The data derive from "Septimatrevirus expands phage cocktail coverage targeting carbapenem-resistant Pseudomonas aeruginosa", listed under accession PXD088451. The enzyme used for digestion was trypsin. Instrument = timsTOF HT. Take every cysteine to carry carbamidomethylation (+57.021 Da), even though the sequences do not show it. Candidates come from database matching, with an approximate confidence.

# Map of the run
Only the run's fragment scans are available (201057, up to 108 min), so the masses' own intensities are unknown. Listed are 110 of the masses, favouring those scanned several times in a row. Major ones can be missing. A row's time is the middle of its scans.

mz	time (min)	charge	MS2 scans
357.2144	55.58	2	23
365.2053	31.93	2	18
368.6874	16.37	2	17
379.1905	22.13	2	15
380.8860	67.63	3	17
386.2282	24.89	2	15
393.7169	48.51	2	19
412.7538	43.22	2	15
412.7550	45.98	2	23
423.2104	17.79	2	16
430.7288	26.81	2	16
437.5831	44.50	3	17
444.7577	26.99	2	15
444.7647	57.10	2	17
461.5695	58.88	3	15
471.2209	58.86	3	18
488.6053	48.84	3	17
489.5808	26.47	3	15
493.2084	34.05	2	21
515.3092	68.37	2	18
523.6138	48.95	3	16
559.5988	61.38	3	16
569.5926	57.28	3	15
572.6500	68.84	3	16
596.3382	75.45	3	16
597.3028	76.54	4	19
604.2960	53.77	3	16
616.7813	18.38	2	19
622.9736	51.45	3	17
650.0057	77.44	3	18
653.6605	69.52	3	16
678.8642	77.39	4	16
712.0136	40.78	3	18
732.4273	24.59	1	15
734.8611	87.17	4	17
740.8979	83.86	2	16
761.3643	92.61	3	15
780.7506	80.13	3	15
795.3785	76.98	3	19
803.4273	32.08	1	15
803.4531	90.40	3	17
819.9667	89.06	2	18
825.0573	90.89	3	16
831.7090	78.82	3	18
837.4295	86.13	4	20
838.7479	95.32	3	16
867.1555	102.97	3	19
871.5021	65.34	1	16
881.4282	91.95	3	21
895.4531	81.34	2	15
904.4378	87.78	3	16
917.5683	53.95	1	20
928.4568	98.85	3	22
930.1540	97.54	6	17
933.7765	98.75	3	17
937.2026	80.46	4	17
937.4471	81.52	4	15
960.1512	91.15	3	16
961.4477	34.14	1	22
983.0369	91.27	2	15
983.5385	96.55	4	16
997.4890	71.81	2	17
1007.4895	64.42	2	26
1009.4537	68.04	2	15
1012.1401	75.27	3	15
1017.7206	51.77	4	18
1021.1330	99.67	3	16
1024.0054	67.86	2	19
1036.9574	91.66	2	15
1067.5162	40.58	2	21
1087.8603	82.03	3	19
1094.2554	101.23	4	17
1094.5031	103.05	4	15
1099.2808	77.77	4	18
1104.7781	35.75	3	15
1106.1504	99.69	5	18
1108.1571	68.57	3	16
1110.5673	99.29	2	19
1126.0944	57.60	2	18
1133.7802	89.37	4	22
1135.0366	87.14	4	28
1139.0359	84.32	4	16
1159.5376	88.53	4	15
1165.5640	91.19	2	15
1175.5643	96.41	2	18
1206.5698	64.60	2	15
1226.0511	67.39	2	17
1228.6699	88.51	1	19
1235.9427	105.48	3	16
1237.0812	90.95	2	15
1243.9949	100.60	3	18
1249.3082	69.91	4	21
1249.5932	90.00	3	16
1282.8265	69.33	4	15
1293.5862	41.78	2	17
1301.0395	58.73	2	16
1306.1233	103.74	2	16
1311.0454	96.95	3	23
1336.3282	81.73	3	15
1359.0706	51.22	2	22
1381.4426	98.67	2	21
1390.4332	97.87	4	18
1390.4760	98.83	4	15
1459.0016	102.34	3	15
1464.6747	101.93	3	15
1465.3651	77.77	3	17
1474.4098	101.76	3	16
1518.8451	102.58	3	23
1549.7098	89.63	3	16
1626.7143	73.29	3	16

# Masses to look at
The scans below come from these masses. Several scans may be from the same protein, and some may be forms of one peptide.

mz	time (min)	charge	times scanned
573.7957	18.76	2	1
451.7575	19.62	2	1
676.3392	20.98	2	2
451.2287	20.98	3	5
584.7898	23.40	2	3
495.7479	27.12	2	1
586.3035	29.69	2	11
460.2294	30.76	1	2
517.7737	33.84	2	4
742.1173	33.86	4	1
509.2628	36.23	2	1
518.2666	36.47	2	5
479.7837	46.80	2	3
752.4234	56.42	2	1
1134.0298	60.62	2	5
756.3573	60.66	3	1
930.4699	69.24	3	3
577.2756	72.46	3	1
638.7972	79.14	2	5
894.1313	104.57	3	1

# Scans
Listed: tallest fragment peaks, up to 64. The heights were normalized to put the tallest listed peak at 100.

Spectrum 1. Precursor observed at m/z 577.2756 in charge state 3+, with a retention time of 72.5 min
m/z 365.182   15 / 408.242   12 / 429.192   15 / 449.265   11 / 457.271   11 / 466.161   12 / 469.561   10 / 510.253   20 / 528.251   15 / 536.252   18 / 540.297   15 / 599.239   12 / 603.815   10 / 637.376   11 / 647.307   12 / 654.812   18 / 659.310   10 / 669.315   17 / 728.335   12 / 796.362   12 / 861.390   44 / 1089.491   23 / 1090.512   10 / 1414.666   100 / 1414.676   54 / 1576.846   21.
Peptide: SDLPDIDIDFADTHR (0.85)
From: DNA polymerase III alpha subunit (A0A6M4B7L6, Pseudomonas phage Epa15)
Assigned peaks:
m/z 365.182   15 = ? / 408.242   12 = ? / 429.192   15 = ? / 449.265   11 = ? / 457.271   11 = ? / 466.161   12 = ? / 469.561   10 = ? / 510.253   20 = ? / 528.251   15 = y4 / 536.252   18 = y9-H2O++ / 540.297   15 = ? / 599.239   12 = ? / 603.815   10 = ? / 637.376   11 = ? / 647.307   12 = ? / 654.812   18 = ? / 659.310   10 = y11++ / 669.315   17 = internal PDIDID / 728.335   12 = ? / 796.362   12 = ? / 861.390   44 = y7 / 1089.491   23 = y9 / 1090.512   10 = ? / 1414.666   100 = y12 / 1414.676   54 = ? / 1576.846   21 = ?.

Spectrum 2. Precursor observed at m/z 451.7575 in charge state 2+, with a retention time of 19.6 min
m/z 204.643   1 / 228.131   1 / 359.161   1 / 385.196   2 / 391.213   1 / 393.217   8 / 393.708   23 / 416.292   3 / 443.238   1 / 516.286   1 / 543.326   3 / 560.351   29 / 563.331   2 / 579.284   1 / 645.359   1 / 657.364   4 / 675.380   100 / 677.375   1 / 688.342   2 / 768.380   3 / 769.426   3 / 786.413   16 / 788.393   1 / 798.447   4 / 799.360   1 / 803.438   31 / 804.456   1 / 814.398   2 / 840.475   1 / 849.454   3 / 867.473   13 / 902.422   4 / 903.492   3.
Peptide: VQDGSLKR (0.80)
Assigned peaks:
m/z 204.643   1 = ? / 228.131   1 = b2 / 359.161   1 = ? / 385.196   2 = ? / 391.213   1 = ? / 393.217   8 = y7-H2O++ / 393.708   23 = y7-NH3++ / 416.292   3 = y3 / 443.238   1 = prec-NH3++ / 516.286   1 = ? / 543.326   3 = y5-NH3 / 560.351   29 = y5 / 563.331   2 = ? / 579.284   1 = ? / 645.359   1 = ? / 657.364   4 = y6-H2O / 675.380   100 = y6 / 677.375   1 = ? / 688.342   2 = ? / 768.380   3 = ? / 769.426   3 = ? / 786.413   16 = y7-NH3 / 788.393   1 = ? / 798.447   4 = ? / 799.360   1 = ? / 803.438   31 = y7 / 804.456   1 = ? / 814.398   2 = ? / 840.475   1 = ? / 849.454   3 = ? / 867.473   13 = ? / 902.422   4 = ? / 903.492   3 = ?.

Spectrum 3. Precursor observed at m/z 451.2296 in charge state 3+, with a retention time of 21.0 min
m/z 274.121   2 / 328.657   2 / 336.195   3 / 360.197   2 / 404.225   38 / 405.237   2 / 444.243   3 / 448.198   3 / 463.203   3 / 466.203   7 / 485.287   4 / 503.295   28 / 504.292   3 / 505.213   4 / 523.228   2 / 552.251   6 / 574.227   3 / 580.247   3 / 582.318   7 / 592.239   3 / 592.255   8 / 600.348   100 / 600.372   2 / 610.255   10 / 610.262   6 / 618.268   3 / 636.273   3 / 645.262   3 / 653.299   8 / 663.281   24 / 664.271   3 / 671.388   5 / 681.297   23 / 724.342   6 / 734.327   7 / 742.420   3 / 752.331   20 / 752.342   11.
Peptide: EAHQGSAAPVTQR (0.99)
Assigned peaks:
m/z 274.121   2 = ? / 328.657   2 = ? / 336.195   3 = y6++ / 360.197   2 = ? / 404.225   38 = y3 / 405.237   2 = ? / 444.243   3 = ? / 448.198   3 = b4-H2O / 463.203   3 = ? / 466.203   7 = b4 / 485.287   4 = y4-H2O / 503.295   28 = y4 / 504.292   3 = ? / 505.213   4 = b5-H2O / 523.228   2 = b5 / 552.251   6 = ? / 574.227   3 = ? / 580.247   3 = ? / 582.318   7 = ? / 592.239   3 = ? / 592.255   8 = b6-H2O / 600.348   100 = y5 / 600.372   2 = ? / 610.255   10 = b6 / 610.262   6 = ? / 618.268   3 = ? / 636.273   3 = ? / 645.262   3 = ? / 653.299   8 = a7 / 663.281   24 = b7-H2O / 664.271   3 = b7-NH3 / 671.388   5 = y6 / 681.297   23 = b7 / 724.342   6 = a8 / 734.327   7 = b8-H2O / 742.420   3 = y7 / 752.331   20 = b8 / 752.342   11 = ?.

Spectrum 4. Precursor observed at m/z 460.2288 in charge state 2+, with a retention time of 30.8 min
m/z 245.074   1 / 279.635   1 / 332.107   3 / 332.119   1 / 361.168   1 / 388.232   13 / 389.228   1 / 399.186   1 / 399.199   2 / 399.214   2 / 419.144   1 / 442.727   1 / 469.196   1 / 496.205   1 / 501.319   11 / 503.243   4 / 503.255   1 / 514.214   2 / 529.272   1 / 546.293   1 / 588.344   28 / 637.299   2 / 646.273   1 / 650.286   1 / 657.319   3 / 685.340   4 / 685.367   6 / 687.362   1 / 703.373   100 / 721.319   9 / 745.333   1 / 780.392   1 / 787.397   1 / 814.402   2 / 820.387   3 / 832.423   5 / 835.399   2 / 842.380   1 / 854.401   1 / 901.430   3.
Peptide: SEDSLNVR (0.99)
Assigned peaks:
m/z 245.074   1 = ? / 279.635   1 = ? / 332.107   3 = b3 / 332.119   1 = ? / 361.168   1 = ? / 388.232   13 = y3 / 389.228   1 = ? / 399.186   1 = ? / 399.199   2 = ? / 399.214   2 = ? / 419.144   1 = b4 / 442.727   1 = ? / 469.196   1 = ? / 496.205   1 = ? / 501.319   11 = y4 / 503.243   4 = ? / 503.255   1 = ? / 514.214   2 = b5-H2O / 529.272   1 = ? / 546.293   1 = ? / 588.344   28 = y5 / 637.299   2 = ? / 646.273   1 = b6 / 650.286   1 = ? / 657.319   3 = ? / 685.340   4 = ? / 685.367   6 = y6-H2O / 687.362   1 = ? / 703.373   100 = y6 / 721.319   9 = ? / 745.333   1 = b7 / 780.392   1 = ? / 787.397   1 = ? / 814.402   2 = y7-H2O / 820.387   3 = ? / 832.423   5 = y7 / 835.399   2 = ? / 842.380   1 = ? / 854.401   1 = ? / 901.430   3 = ?.

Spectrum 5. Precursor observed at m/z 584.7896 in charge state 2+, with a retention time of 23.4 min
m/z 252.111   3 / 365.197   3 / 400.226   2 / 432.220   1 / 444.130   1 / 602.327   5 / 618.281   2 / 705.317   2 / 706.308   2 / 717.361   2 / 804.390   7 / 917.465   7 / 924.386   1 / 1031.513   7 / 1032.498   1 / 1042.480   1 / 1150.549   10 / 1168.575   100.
Peptide: HNLSDTTPQR (0.99)
Assigned peaks:
m/z 252.111   3 = b2 / 365.197   3 = b3 / 400.226   2 = y3 / 432.220   1 = ? / 444.130   1 = ? / 602.327   5 = y5 / 618.281   2 = ? / 705.317   2 = ? / 706.308   2 = ? / 717.361   2 = y6 / 804.390   7 = y7 / 917.465   7 = y8 / 924.386   1 = ? / 1031.513   7 = y9 / 1032.498   1 = ? / 1042.480   1 = ? / 1150.549   10 = ? / 1168.575   100 = prec.

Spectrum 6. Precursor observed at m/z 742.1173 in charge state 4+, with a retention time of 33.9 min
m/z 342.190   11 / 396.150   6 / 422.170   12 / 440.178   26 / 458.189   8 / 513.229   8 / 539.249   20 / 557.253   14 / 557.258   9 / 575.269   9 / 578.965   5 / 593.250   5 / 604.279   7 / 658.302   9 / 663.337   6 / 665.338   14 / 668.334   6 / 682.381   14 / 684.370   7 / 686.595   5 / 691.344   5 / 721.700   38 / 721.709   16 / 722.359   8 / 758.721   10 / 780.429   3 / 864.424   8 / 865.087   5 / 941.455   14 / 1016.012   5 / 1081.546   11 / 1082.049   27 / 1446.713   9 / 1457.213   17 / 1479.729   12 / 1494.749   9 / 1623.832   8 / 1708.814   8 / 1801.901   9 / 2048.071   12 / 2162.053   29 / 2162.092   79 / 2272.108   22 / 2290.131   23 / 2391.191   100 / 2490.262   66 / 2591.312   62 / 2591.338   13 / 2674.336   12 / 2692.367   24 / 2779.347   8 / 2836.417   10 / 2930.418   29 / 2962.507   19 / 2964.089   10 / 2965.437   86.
Peptide: EGSTTVTQPADQQKPEAQKEEPPKPGST (0.90)
Assigned peaks:
m/z 342.190   11 = y7++ / 396.150   6 = ? / 422.170   12 = ? / 440.178   26 = ? / 458.189   8 = b5-H2O / 513.229   8 = ? / 539.249   20 = ? / 557.253   14 = ? / 557.258   9 = b6-H2O / 575.269   9 = b6 / 578.965   5 = ? / 593.250   5 = ? / 604.279   7 = ? / 658.302   9 = b7-H2O / 663.337   6 = ? / 665.338   14 = y18+++ / 668.334   6 = ? / 682.381   14 = ? / 684.370   7 = ? / 686.595   5 = ? / 691.344   5 = ? / 721.700   38 = ? / 721.709   16 = ? / 722.359   8 = ? / 758.721   10 = ? / 780.429   3 = ? / 864.424   8 = y24+++ / 865.087   5 = ? / 941.455   14 = y9 / 1016.012   5 = ? / 1081.546   11 = y20++ / 1082.049   27 = ? / 1446.713   9 = ? / 1457.213   17 = ? / 1479.729   12 = ? / 1494.749   9 = y14 / 1623.832   8 = ? / 1708.814   8 = ? / 1801.901   9 = ? / 2048.071   12 = ? / 2162.053   29 = ? / 2162.092   79 = y20 / 2272.108   22 = y21-H2O / 2290.131   23 = y21 / 2391.191   100 = y22 / 2490.262   66 = y23 / 2591.312   62 = y24 / 2591.338   13 = ? / 2674.336   12 = y25-H2O / 2692.367   24 = y25 / 2779.347   8 = y26 / 2836.417   10 = y27 / 2930.418   29 = ? / 2962.507   19 = ? / 2964.089   10 = ? / 2965.437   86 = prec.

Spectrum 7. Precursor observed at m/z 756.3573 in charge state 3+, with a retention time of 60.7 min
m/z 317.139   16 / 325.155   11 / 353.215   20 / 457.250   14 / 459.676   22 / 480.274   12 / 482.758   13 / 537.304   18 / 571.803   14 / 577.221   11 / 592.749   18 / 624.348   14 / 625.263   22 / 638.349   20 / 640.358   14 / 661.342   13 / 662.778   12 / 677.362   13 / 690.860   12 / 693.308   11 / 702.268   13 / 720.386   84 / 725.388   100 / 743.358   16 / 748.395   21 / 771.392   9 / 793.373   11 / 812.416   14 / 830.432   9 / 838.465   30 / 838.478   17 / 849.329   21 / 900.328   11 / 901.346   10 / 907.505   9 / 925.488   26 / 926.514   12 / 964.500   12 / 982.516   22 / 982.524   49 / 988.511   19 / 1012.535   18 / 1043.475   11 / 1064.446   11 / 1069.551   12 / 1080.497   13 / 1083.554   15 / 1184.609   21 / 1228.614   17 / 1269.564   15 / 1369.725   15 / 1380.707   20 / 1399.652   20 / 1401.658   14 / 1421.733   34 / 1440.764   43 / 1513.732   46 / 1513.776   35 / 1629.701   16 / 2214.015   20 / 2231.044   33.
Peptide: FAENDGSQSFTTGSLSTGAVYK (0.99)
Assigned peaks:
m/z 317.139   16 = ? / 325.155   11 = ? / 353.215   20 = ? / 457.250   14 = ? / 459.676   22 = ? / 480.274   12 = y4 / 482.758   13 = y10-H2O++ / 537.304   18 = y5 / 571.803   14 = ? / 577.221   11 = b5 / 592.749   18 = ? / 624.348   14 = ? / 625.263   22 = ? / 638.349   20 = y6 / 640.358   14 = ? / 661.342   13 = ? / 662.778   12 = ? / 677.362   13 = ? / 690.860   12 = ? / 693.308   11 = ? / 702.268   13 = ? / 720.386   84 = ? / 725.388   100 = y7 / 743.358   16 = ? / 748.395   21 = ? / 771.392   9 = ? / 793.373   11 = ? / 812.416   14 = ? / 830.432   9 = ? / 838.465   30 = y8 / 838.478   17 = ? / 849.329   21 = b8 / 900.328   11 = ? / 901.346   10 = ? / 907.505   9 = y9-H2O / 925.488   26 = y9 / 926.514   12 = ? / 964.500   12 = y10-H2O / 982.516   22 = ? / 982.524   49 = y10 / 988.511   19 = ? / 1012.535   18 = ? / 1043.475   11 = ? / 1064.446   11 = ? / 1069.551   12 = ? / 1080.497   13 = ? / 1083.554   15 = y11 / 1184.609   21 = y12 / 1228.614   17 = ? / 1269.564   15 = ? / 1369.725   15 = ? / 1380.707   20 = ? / 1399.652   20 = ? / 1401.658   14 = ? / 1421.733   34 = ? / 1440.764   43 = ? / 1513.732   46 = ? / 1513.776   35 = ? / 1629.701   16 = b16 / 2214.015   20 = ? / 2231.044   33 = ?.

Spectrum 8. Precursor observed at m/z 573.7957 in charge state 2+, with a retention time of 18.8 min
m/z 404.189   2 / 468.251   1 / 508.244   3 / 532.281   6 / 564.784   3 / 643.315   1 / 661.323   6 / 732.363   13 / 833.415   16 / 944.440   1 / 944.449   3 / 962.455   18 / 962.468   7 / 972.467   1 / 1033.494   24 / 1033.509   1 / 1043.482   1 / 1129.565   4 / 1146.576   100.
Peptide: LAETAEKNDR (0.99)
Assigned peaks:
m/z 404.189   2 = y3 / 468.251   1 = b5-H2O / 508.244   3 = y9-H2O++ / 532.281   6 = y4 / 564.784   3 = prec-H2O++ / 643.315   1 = y5-H2O / 661.323   6 = y5 / 732.363   13 = y6 / 833.415   16 = y7 / 944.440   1 = y8-H2O / 944.449   3 = ? / 962.455   18 = y8 / 962.468   7 = ? / 972.467   1 = b9 / 1033.494   24 = y9 / 1033.509   1 = ? / 1043.482   1 = ? / 1129.565   4 = ? / 1146.576   100 = prec.

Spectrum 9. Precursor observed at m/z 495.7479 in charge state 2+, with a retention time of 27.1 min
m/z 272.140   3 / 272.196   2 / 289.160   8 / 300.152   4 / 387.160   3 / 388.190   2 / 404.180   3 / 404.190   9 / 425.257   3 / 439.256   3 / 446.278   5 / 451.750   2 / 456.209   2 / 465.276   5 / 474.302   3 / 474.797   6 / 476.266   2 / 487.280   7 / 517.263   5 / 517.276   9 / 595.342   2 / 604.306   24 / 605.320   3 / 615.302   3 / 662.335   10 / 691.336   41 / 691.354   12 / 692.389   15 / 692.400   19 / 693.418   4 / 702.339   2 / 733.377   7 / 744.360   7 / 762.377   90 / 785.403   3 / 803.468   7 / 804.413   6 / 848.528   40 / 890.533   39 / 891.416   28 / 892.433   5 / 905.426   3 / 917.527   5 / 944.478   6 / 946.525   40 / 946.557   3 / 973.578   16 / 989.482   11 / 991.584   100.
Peptide: VEASSLDNR (0.99)
Assigned peaks:
m/z 272.140   3 = y2-NH3 / 272.196   2 = ? / 289.160   8 = y2 / 300.152   4 = b3 / 387.160   3 = y3-NH3 / 388.190   2 = ? / 404.180   3 = ? / 404.190   9 = y3 / 425.257   3 = ? / 439.256   3 = ? / 446.278   5 = ? / 451.750   2 = ? / 456.209   2 = b5-H2O / 465.276   5 = ? / 474.302   3 = ? / 474.797   6 = ? / 476.266   2 = ? / 487.280   7 = ? / 517.263   5 = ? / 517.276   9 = y4 / 595.342   2 = ? / 604.306   24 = y5 / 605.320   3 = ? / 615.302   3 = ? / 662.335   10 = ? / 691.336   41 = y6 / 691.354   12 = ? / 692.389   15 = ? / 692.400   19 = ? / 693.418   4 = ? / 702.339   2 = b7 / 733.377   7 = ? / 744.360   7 = y7-H2O / 762.377   90 = y7 / 785.403   3 = ? / 803.468   7 = ? / 804.413   6 = ? / 848.528   40 = ? / 890.533   39 = ? / 891.416   28 = y8 / 892.433   5 = ? / 905.426   3 = ? / 917.527   5 = ? / 944.478   6 = ? / 946.525   40 = ? / 946.557   3 = ? / 973.578   16 = ? / 989.482   11 = ? / 991.584   100 = ?.

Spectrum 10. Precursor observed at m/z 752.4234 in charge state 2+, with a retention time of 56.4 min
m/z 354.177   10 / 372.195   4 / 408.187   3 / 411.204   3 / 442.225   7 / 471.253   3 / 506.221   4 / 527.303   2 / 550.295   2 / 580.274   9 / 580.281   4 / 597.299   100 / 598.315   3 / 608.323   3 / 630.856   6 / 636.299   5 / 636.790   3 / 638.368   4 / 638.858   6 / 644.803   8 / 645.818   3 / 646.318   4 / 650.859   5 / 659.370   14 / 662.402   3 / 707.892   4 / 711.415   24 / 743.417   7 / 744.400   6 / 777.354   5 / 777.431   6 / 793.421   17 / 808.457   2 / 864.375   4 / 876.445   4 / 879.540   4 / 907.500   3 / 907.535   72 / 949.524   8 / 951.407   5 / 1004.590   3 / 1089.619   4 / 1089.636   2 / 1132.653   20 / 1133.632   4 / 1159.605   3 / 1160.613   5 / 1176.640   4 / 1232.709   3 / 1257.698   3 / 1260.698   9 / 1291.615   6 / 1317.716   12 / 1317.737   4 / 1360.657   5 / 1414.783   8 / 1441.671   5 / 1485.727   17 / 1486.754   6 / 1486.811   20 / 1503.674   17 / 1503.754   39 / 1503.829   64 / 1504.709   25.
Peptide: VEVNLRPVPGAQGPA (0.99)
Assigned peaks:
m/z 354.177   10 = y4-H2O / 372.195   4 = y4 / 408.187   3 = ? / 411.204   3 = ? / 442.225   7 = b4 / 471.253   3 = ? / 506.221   4 = ? / 527.303   2 = ? / 550.295   2 = internal PVPGAQ / 580.274   9 = y7-NH3 / 580.281   4 = ? / 597.299   100 = y7 / 598.315   3 = ? / 608.323   3 = ? / 630.856   6 = b12++ / 636.299   5 = ? / 636.790   3 = ? / 638.368   4 = y13++ / 638.858   6 = ? / 644.803   8 = ? / 645.818   3 = ? / 646.318   4 = ? / 650.859   5 = b13-NH3++ / 659.370   14 = b13++ / 662.402   3 = ? / 707.892   4 = b14++ / 711.415   24 = b6 / 743.417   7 = prec-H2O++ / 744.400   6 = ? / 777.354   5 = ? / 777.431   6 = ? / 793.421   17 = y9 / 808.457   2 = b7 / 864.375   4 = ? / 876.445   4 = ? / 879.540   4 = a8 / 907.500   3 = ? / 907.535   72 = b8 / 949.524   8 = y10 / 951.407   5 = ? / 1004.590   3 = b9 / 1089.619   4 = ? / 1089.636   2 = ? / 1132.653   20 = b11 / 1133.632   4 = ? / 1159.605   3 = y12-NH3 / 1160.613   5 = ? / 1176.640   4 = y12 / 1232.709   3 = a12 / 1257.698   3 = ? / 1260.698   9 = b12 / 1291.615   6 = ? / 1317.716   12 = ? / 1317.737   4 = b13 / 1360.657   5 = ? / 1414.783   8 = b14 / 1441.671   5 = ? / 1485.727   17 = ? / 1486.754   6 = ? / 1486.811   20 = ? / 1503.674   17 = ? / 1503.754   39 = ? / 1503.829   64 = prec / 1504.709   25 = ?.

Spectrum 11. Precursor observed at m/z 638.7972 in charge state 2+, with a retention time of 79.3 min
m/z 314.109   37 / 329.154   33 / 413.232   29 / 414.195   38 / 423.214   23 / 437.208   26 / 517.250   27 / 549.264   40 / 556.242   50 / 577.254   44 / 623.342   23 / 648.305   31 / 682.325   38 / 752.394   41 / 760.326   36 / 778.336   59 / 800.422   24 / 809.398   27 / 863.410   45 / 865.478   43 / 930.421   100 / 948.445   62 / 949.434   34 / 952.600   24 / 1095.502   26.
Peptide: NADLYGGSIGYF (0.70)
Assigned peaks:
m/z 314.109   37 = ? / 329.154   33 = y2 / 413.232   29 = ? / 414.195   38 = b4 / 423.214   23 = ? / 437.208   26 = ? / 517.250   27 = ? / 549.264   40 = a5 / 556.242   50 = ? / 577.254   44 = b5 / 623.342   23 = ? / 648.305   31 = ? / 682.325   38 = y7-H2O / 752.394   41 = ? / 760.326   36 = b8-H2O / 778.336   59 = b8 / 800.422   24 = ? / 809.398   27 = ? / 863.410   45 = y8 / 865.478   43 = ? / 930.421   100 = b10-H2O / 948.445   62 = b10 / 949.434   34 = ? / 952.600   24 = ? / 1095.502   26 = ?.

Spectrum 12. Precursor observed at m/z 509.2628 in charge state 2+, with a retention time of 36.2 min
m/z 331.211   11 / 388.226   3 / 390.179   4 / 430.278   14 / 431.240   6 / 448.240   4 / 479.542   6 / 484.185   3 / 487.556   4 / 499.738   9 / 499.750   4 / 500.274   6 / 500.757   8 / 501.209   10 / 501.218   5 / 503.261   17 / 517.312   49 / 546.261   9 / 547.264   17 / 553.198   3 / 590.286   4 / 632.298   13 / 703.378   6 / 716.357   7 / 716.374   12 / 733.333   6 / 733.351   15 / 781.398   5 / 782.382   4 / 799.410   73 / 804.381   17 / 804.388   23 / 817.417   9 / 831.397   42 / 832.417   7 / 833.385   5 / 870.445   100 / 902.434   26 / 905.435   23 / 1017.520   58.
Peptide: FANGQ(-nh3)SVGVR (0.60); or FAN(-nh3)GQSVGVR (0.15)
Assigned peaks under the best match:
m/z 331.211   11 = y3 / 388.226   3 = ? / 390.179   4 = b4 / 430.278   14 = y4 / 431.240   6 = ? / 448.240   4 = ? / 479.542   6 = ? / 484.185   3 = b5-NH3 / 487.556   4 = ? / 499.738   9 = ? / 499.750   4 = ? / 500.274   6 = ? / 500.757   8 = ? / 501.209   10 = b5 / 501.218   5 = ? / 503.261   17 = ? / 517.312   49 = y5 / 546.261   9 = ? / 547.264   17 = ? / 553.198   3 = ? / 590.286   4 = ? / 632.298   13 = ? / 703.378   6 = ? / 716.357   7 = ? / 716.374   12 = ? / 733.333   6 = ? / 733.351   15 = ? / 781.398   5 = y8-H2O / 782.382   4 = y8-NH3 / 799.410   73 = y8 / 804.381   17 = ? / 804.388   23 = ? / 817.417   9 = ? / 831.397   42 = ? / 832.417   7 = ? / 833.385   5 = ? / 870.445   100 = y9 / 902.434   26 = ? / 905.435   23 = ? / 1017.520   58 = prec.

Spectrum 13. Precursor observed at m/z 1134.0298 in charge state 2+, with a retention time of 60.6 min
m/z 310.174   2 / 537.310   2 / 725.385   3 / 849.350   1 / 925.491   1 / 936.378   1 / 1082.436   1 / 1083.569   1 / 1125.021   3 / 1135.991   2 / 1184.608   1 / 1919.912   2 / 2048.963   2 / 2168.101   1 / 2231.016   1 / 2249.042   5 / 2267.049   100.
Same neutral mass as scan 7, at another charge and at about the same time. Shared peaks include scan 7's y5, y7, y9, y11 and y12.
Peptide: FAENDGSQSFTTGSLSTGAVYK (0.90)
Assigned peaks:
m/z 310.174   2 = y2 / 537.310   2 = y5 / 725.385   3 = y7 / 849.350   1 = b8 / 925.491   1 = y9 / 936.378   1 = b9 / 1082.436   1 = ? / 1083.569   1 = y11 / 1125.021   3 = prec-H2O++ / 1135.991   2 = ? / 1184.608   1 = y12 / 1919.912   2 = y19 / 2048.963   2 = y20 / 2168.101   1 = ? / 2231.016   1 = ? / 2249.042   5 = ? / 2267.049   100 = prec.

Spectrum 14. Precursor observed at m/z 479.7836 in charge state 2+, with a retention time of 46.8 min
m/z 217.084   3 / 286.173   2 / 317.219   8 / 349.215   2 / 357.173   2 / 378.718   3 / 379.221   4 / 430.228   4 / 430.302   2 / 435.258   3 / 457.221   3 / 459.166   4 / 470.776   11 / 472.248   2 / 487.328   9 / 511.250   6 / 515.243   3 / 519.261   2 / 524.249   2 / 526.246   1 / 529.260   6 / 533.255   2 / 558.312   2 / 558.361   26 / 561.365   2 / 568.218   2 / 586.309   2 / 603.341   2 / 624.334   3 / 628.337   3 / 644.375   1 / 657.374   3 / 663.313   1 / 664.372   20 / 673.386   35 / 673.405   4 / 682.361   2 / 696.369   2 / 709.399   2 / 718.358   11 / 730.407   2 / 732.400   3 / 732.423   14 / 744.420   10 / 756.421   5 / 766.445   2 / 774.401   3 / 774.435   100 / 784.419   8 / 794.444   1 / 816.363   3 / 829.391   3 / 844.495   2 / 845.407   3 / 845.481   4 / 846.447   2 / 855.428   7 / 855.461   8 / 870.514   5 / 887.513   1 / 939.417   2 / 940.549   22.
Peptide: ALTDAGIAVK (0.99)
Assigned peaks:
m/z 217.084   3 = internal TD / 286.173   2 = b3 / 317.219   8 = y3 / 349.215   2 = ? / 357.173   2 = ? / 378.718   3 = y8-H2O++ / 379.221   4 = ? / 430.228   4 = ? / 430.302   2 = y4 / 435.258   3 = y9-H2O++ / 457.221   3 = ? / 459.166   4 = ? / 470.776   11 = prec-H2O++ / 472.248   2 = ? / 487.328   9 = y5 / 511.250   6 = b6-H2O / 515.243   3 = ? / 519.261   2 = ? / 524.249   2 = ? / 526.246   1 = ? / 529.260   6 = b6 / 533.255   2 = ? / 558.312   2 = ? / 558.361   26 = y6 / 561.365   2 = ? / 568.218   2 = ? / 586.309   2 = ? / 603.341   2 = ? / 624.334   3 = b7-H2O / 628.337   3 = ? / 644.375   1 = ? / 657.374   3 = ? / 663.313   1 = ? / 664.372   20 = ? / 673.386   35 = y7 / 673.405   4 = ? / 682.361   2 = ? / 696.369   2 = ? / 709.399   2 = ? / 718.358   11 = ? / 730.407   2 = ? / 732.400   3 = ? / 732.423   14 = ? / 744.420   10 = ? / 756.421   5 = y8-H2O / 766.445   2 = ? / 774.401   3 = ? / 774.435   100 = y8 / 784.419   8 = ? / 794.444   1 = b9-H2O / 816.363   3 = ? / 829.391   3 = ? / 844.495   2 = ? / 845.407   3 = ? / 845.481   4 = ? / 846.447   2 = ? / 855.428   7 = ? / 855.461   8 = ? / 870.514   5 = ? / 887.513   1 = y9 / 939.417   2 = ? / 940.549   22 = ?.

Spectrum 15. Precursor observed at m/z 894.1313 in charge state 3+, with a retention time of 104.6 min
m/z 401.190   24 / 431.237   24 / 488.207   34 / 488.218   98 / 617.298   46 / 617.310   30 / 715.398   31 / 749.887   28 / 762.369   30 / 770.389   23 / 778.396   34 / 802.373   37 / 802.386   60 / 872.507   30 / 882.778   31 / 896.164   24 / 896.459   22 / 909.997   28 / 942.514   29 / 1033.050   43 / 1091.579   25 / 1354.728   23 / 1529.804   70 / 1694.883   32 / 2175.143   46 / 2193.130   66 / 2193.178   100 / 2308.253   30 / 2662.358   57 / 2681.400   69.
Peptide: DMQLPVNTLLGGLLNDLANAGEGQAR (0.90)
Assigned peaks:
m/z 401.190   24 = ? / 431.237   24 = y4 / 488.207   34 = ? / 488.218   98 = b4 / 617.298   46 = y6 / 617.310   30 = ? / 715.398   31 = ? / 749.887   28 = y15++ / 762.369   30 = ? / 770.389   23 = ? / 778.396   34 = y16++ / 802.373   37 = ? / 802.386   60 = y8 / 872.507   30 = ? / 882.778   31 = ? / 896.164   24 = ? / 896.459   22 = ? / 909.997   28 = ? / 942.514   29 = ? / 1033.050   43 = ? / 1091.579   25 = ? / 1354.728   23 = ? / 1529.804   70 = ? / 1694.883   32 = b16 / 2175.143   46 = y22-H2O / 2193.130   66 = ? / 2193.178   100 = y22 / 2308.253   30 = ? / 2662.358   57 = ? / 2681.400   69 = ?.

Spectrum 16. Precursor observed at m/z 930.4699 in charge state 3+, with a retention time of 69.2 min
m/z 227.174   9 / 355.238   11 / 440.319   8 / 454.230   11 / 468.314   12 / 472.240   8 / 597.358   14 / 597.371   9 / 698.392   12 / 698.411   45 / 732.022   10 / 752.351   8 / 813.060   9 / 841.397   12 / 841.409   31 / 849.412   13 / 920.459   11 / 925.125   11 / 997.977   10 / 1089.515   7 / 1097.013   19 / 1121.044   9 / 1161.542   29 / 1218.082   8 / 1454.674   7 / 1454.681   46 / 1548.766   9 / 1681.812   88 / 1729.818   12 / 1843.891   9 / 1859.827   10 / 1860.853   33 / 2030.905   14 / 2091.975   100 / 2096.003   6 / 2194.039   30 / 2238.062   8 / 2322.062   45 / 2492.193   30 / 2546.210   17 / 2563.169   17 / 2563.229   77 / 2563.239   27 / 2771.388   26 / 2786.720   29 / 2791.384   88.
Peptide: IIAGLETPDAGNIVFHGEDVSQHDVR (0.90)
Assigned peaks:
m/z 227.174   9 = b2 / 355.238   11 = b4 / 440.319   8 = ? / 454.230   11 = ? / 468.314   12 = b5 / 472.240   8 = ? / 597.358   14 = b6 / 597.371   9 = ? / 698.392   12 = ? / 698.411   45 = b7 / 732.022   10 = ? / 752.351   8 = ? / 813.060   9 = ? / 841.397   12 = ? / 841.409   31 = ? / 849.412   13 = ? / 920.459   11 = ? / 925.125   11 = ? / 997.977   10 = y18++ / 1089.515   7 = ? / 1097.013   19 = y20++ / 1121.044   9 = ? / 1161.542   29 = y21++ / 1218.082   8 = y22++ / 1454.674   7 = ? / 1454.681   46 = ? / 1548.766   9 = ? / 1681.812   88 = ? / 1729.818   12 = ? / 1843.891   9 = ? / 1859.827   10 = ? / 1860.853   33 = ? / 2030.905   14 = ? / 2091.975   100 = y19 / 2096.003   6 = ? / 2194.039   30 = ? / 2238.062   8 = ? / 2322.062   45 = y21 / 2492.193   30 = y23 / 2546.210   17 = y24-NH3 / 2563.169   17 = ? / 2563.229   77 = y24 / 2563.239   27 = ? / 2771.388   26 = ? / 2786.720   29 = ? / 2791.384   88 = ?.

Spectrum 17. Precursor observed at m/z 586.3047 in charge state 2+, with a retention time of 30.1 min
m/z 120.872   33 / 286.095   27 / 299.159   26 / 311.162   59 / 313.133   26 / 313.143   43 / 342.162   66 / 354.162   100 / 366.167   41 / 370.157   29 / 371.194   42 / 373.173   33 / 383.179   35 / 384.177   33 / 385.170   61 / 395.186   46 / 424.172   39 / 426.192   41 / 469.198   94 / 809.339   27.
Peptide: unassigned

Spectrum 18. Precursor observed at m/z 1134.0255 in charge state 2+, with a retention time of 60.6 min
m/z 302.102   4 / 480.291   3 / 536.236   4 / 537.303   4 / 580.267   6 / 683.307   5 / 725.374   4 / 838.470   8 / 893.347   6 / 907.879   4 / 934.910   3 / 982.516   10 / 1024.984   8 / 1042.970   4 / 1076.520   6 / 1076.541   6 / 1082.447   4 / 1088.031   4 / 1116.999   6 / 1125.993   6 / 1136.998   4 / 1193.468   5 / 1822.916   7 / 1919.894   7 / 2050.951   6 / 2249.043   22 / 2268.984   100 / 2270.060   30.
The same precursor as scan 13 and at about the same time. The peaks in common include that scan's y5, y7 and y19.
Peptide: FAENDGSQSFTTGSLSTGAVYK (0.90)
Assigned peaks:
m/z 302.102   4 = ? / 480.291   3 = y4 / 536.236   4 = ? / 537.303   4 = y5 / 580.267   6 = ? / 683.307   5 = ? / 725.374   4 = y7 / 838.470   8 = y8 / 893.347   6 = ? / 907.879   4 = ? / 934.910   3 = ? / 982.516   10 = y10 / 1024.984   8 = y20++ / 1042.970   4 = ? / 1076.520   6 = ? / 1076.541   6 = ? / 1082.447   4 = ? / 1088.031   4 = ? / 1116.999   6 = ? / 1125.993   6 = ? / 1136.998   4 = ? / 1193.468   5 = ? / 1822.916   7 = ? / 1919.894   7 = y19 / 2050.951   6 = ? / 2249.043   22 = ? / 2268.984   100 = ? / 2270.060   30 = ?.

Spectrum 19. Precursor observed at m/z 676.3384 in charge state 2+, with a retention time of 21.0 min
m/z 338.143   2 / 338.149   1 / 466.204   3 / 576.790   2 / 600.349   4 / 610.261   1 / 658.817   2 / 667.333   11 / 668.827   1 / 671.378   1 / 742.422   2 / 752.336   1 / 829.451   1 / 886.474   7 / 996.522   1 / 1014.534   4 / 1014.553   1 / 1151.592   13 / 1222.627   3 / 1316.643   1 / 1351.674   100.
Same neutral mass as scan 3, in a different charge state and at about the same time. Shared peaks include scan 3's b4, b6, b8, y5, y6 and y7.
Peptide: EAHQGSAAPVTQR (0.99)
Assigned peaks:
m/z 338.143   2 = b3 / 338.149   1 = ? / 466.204   3 = b4 / 576.790   2 = ? / 600.349   4 = y5 / 610.261   1 = b6 / 658.817   2 = ? / 667.333   11 = prec-H2O++ / 668.827   1 = ? / 671.378   1 = y6 / 742.422   2 = y7 / 752.336   1 = b8 / 829.451   1 = y8 / 886.474   7 = y9 / 996.522   1 = y10-H2O / 1014.534   4 = y10 / 1014.553   1 = ? / 1151.592   13 = y11 / 1222.627   3 = y12 / 1316.643   1 = ? / 1351.674   100 = prec.

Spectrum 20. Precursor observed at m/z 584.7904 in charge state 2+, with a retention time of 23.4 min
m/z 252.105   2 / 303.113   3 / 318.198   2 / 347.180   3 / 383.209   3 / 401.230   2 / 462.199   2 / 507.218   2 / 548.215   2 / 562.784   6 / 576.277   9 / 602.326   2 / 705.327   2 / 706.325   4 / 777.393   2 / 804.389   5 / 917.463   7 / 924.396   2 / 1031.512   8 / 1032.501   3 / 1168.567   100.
Same precursor as scan 5 and at about the same time. Recurring here: that scan's b2, y5, y7, y8 and y9.
Peptide: HNLSDTTPQR (0.90)
Assigned peaks:
m/z 252.105   2 = b2 / 303.113   3 = ? / 318.198   2 = ? / 347.180   3 = b3-H2O / 383.209   3 = y3-NH3 / 401.230   2 = ? / 462.199   2 = ? / 507.218   2 = ? / 548.215   2 = ? / 562.784   6 = ? / 576.277   9 = prec-NH3++ / 602.326   2 = y5 / 705.327   2 = ? / 706.325   4 = ? / 777.393   2 = ? / 804.389   5 = y7 / 917.463   7 = y8 / 924.396   2 = ? / 1031.512   8 = y9 / 1032.501   3 = ? / 1168.567   100 = prec.

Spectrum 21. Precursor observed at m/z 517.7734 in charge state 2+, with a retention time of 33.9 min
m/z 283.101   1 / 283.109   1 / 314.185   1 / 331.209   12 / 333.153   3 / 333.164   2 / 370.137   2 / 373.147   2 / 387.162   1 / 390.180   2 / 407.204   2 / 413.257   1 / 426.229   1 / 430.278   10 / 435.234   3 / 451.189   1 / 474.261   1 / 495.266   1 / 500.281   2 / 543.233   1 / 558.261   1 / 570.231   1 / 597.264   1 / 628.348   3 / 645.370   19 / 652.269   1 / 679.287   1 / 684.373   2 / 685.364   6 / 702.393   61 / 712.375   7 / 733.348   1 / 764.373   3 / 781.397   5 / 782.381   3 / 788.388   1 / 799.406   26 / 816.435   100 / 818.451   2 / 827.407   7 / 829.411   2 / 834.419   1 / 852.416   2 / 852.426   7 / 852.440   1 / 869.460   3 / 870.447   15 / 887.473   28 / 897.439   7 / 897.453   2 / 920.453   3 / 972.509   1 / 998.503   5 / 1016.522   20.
Peptide: FANGQSVGVR (0.99)
Assigned peaks:
m/z 283.101   1 = ? / 283.109   1 = ? / 314.185   1 = y3-NH3 / 331.209   12 = y3 / 333.153   3 = b3 / 333.164   2 = ? / 370.137   2 = ? / 373.147   2 = ? / 387.162   1 = internal NGQS / 390.180   2 = b4 / 407.204   2 = ? / 413.257   1 = y4-NH3 / 426.229   1 = ? / 430.278   10 = y4 / 435.234   3 = y9-H2O++ / 451.189   1 = ? / 474.261   1 = ? / 495.266   1 = ? / 500.281   2 = y5-NH3 / 543.233   1 = ? / 558.261   1 = ? / 570.231   1 = ? / 597.264   1 = ? / 628.348   3 = y6-NH3 / 645.370   19 = y6 / 652.269   1 = ? / 679.287   1 = ? / 684.373   2 = ? / 685.364   6 = y7-NH3 / 702.393   61 = y7 / 712.375   7 = ? / 733.348   1 = ? / 764.373   3 = ? / 781.397   5 = ? / 782.381   3 = ? / 788.388   1 = ? / 799.406   26 = y8-NH3 / 816.435   100 = y8 / 818.451   2 = ? / 827.407   7 = ? / 829.411   2 = ? / 834.419   1 = ? / 852.416   2 = ? / 852.426   7 = ? / 852.440   1 = ? / 869.460   3 = y9-H2O / 870.447   15 = y9-NH3 / 887.473   28 = y9 / 897.439   7 = ? / 897.453   2 = ? / 920.453   3 = ? / 972.509   1 = ? / 998.503   5 = ? / 1016.522   20 = ?.

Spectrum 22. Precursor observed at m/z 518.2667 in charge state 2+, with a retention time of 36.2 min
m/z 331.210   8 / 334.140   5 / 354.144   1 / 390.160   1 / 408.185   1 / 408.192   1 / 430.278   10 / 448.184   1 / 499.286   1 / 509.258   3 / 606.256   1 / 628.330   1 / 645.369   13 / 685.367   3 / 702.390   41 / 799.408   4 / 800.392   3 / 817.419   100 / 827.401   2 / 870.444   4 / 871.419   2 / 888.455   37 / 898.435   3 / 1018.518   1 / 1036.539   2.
Against scan 21, this peptide measures about 0.99 Da heavier. Shared peaks include scan 21's y3, y4, y6 and y7. Moved by the same mass: that scan's b3 to 334.140, y8 to 817.419, y9 to 888.455.
Peptide: FAN(deam)GQSVGVR (0.99)
Assigned peaks:
m/z 331.210   8 = y3 / 334.140   5 = b3 / 354.144   1 = ? / 390.160   1 = ? / 408.185   1 = ? / 408.192   1 = ? / 430.278   10 = y4 / 448.184   1 = ? / 499.286   1 = ? / 509.258   3 = prec-H2O++ / 606.256   1 = b6 / 628.330   1 = ? / 645.369   13 = y6 / 685.367   3 = y7-NH3 / 702.390   41 = y7 / 799.408   4 = y8-H2O / 800.392   3 = y8-NH3 / 817.419   100 = y8 / 827.401   2 = ? / 870.444   4 = y9-H2O / 871.419   2 = ? / 888.455   37 = y9 / 898.435   3 = ? / 1018.518   1 = ? / 1036.539   2 = ?.

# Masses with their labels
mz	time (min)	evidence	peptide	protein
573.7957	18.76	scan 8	LAETAEKNDR	-
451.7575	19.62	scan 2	VQDGSLKR (uncertain)	-
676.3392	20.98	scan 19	EAHQGSAAPVTQR	-
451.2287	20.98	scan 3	EAHQGSAAPVTQR	-
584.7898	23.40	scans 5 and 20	HNLSDTTPQR	-
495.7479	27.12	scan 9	VEASSLDNR	-
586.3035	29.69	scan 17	no label	-
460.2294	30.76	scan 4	SEDSLNVR	-
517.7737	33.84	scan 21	FANGQSVGVR	-
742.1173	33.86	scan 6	EGSTTVTQPADQQKPEAQKEEPPKPGST	-
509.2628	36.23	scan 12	FANGQ(-nh3)SVGVR (uncertain)	-
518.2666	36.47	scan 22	FAN(deam)GQSVGVR	-
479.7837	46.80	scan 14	ALTDAGIAVK	-
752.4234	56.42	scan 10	VEVNLRPVPGAQGPA	-
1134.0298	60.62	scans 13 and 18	FAENDGSQSFTTGSLSTGAVYK	-
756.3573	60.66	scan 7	FAENDGSQSFTTGSLSTGAVYK	-
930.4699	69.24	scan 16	IIAGLETPDAGNIVFHGEDVSQHDVR	-
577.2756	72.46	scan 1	SDLPDIDIDFADTHR	DNA polymerase III alpha subunit (A0A6M4B7L6)
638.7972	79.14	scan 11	NADLYGGSIGYF (uncertain)	-
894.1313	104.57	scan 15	DMQLPVNTLLGGLLNDLANAGEGQAR	-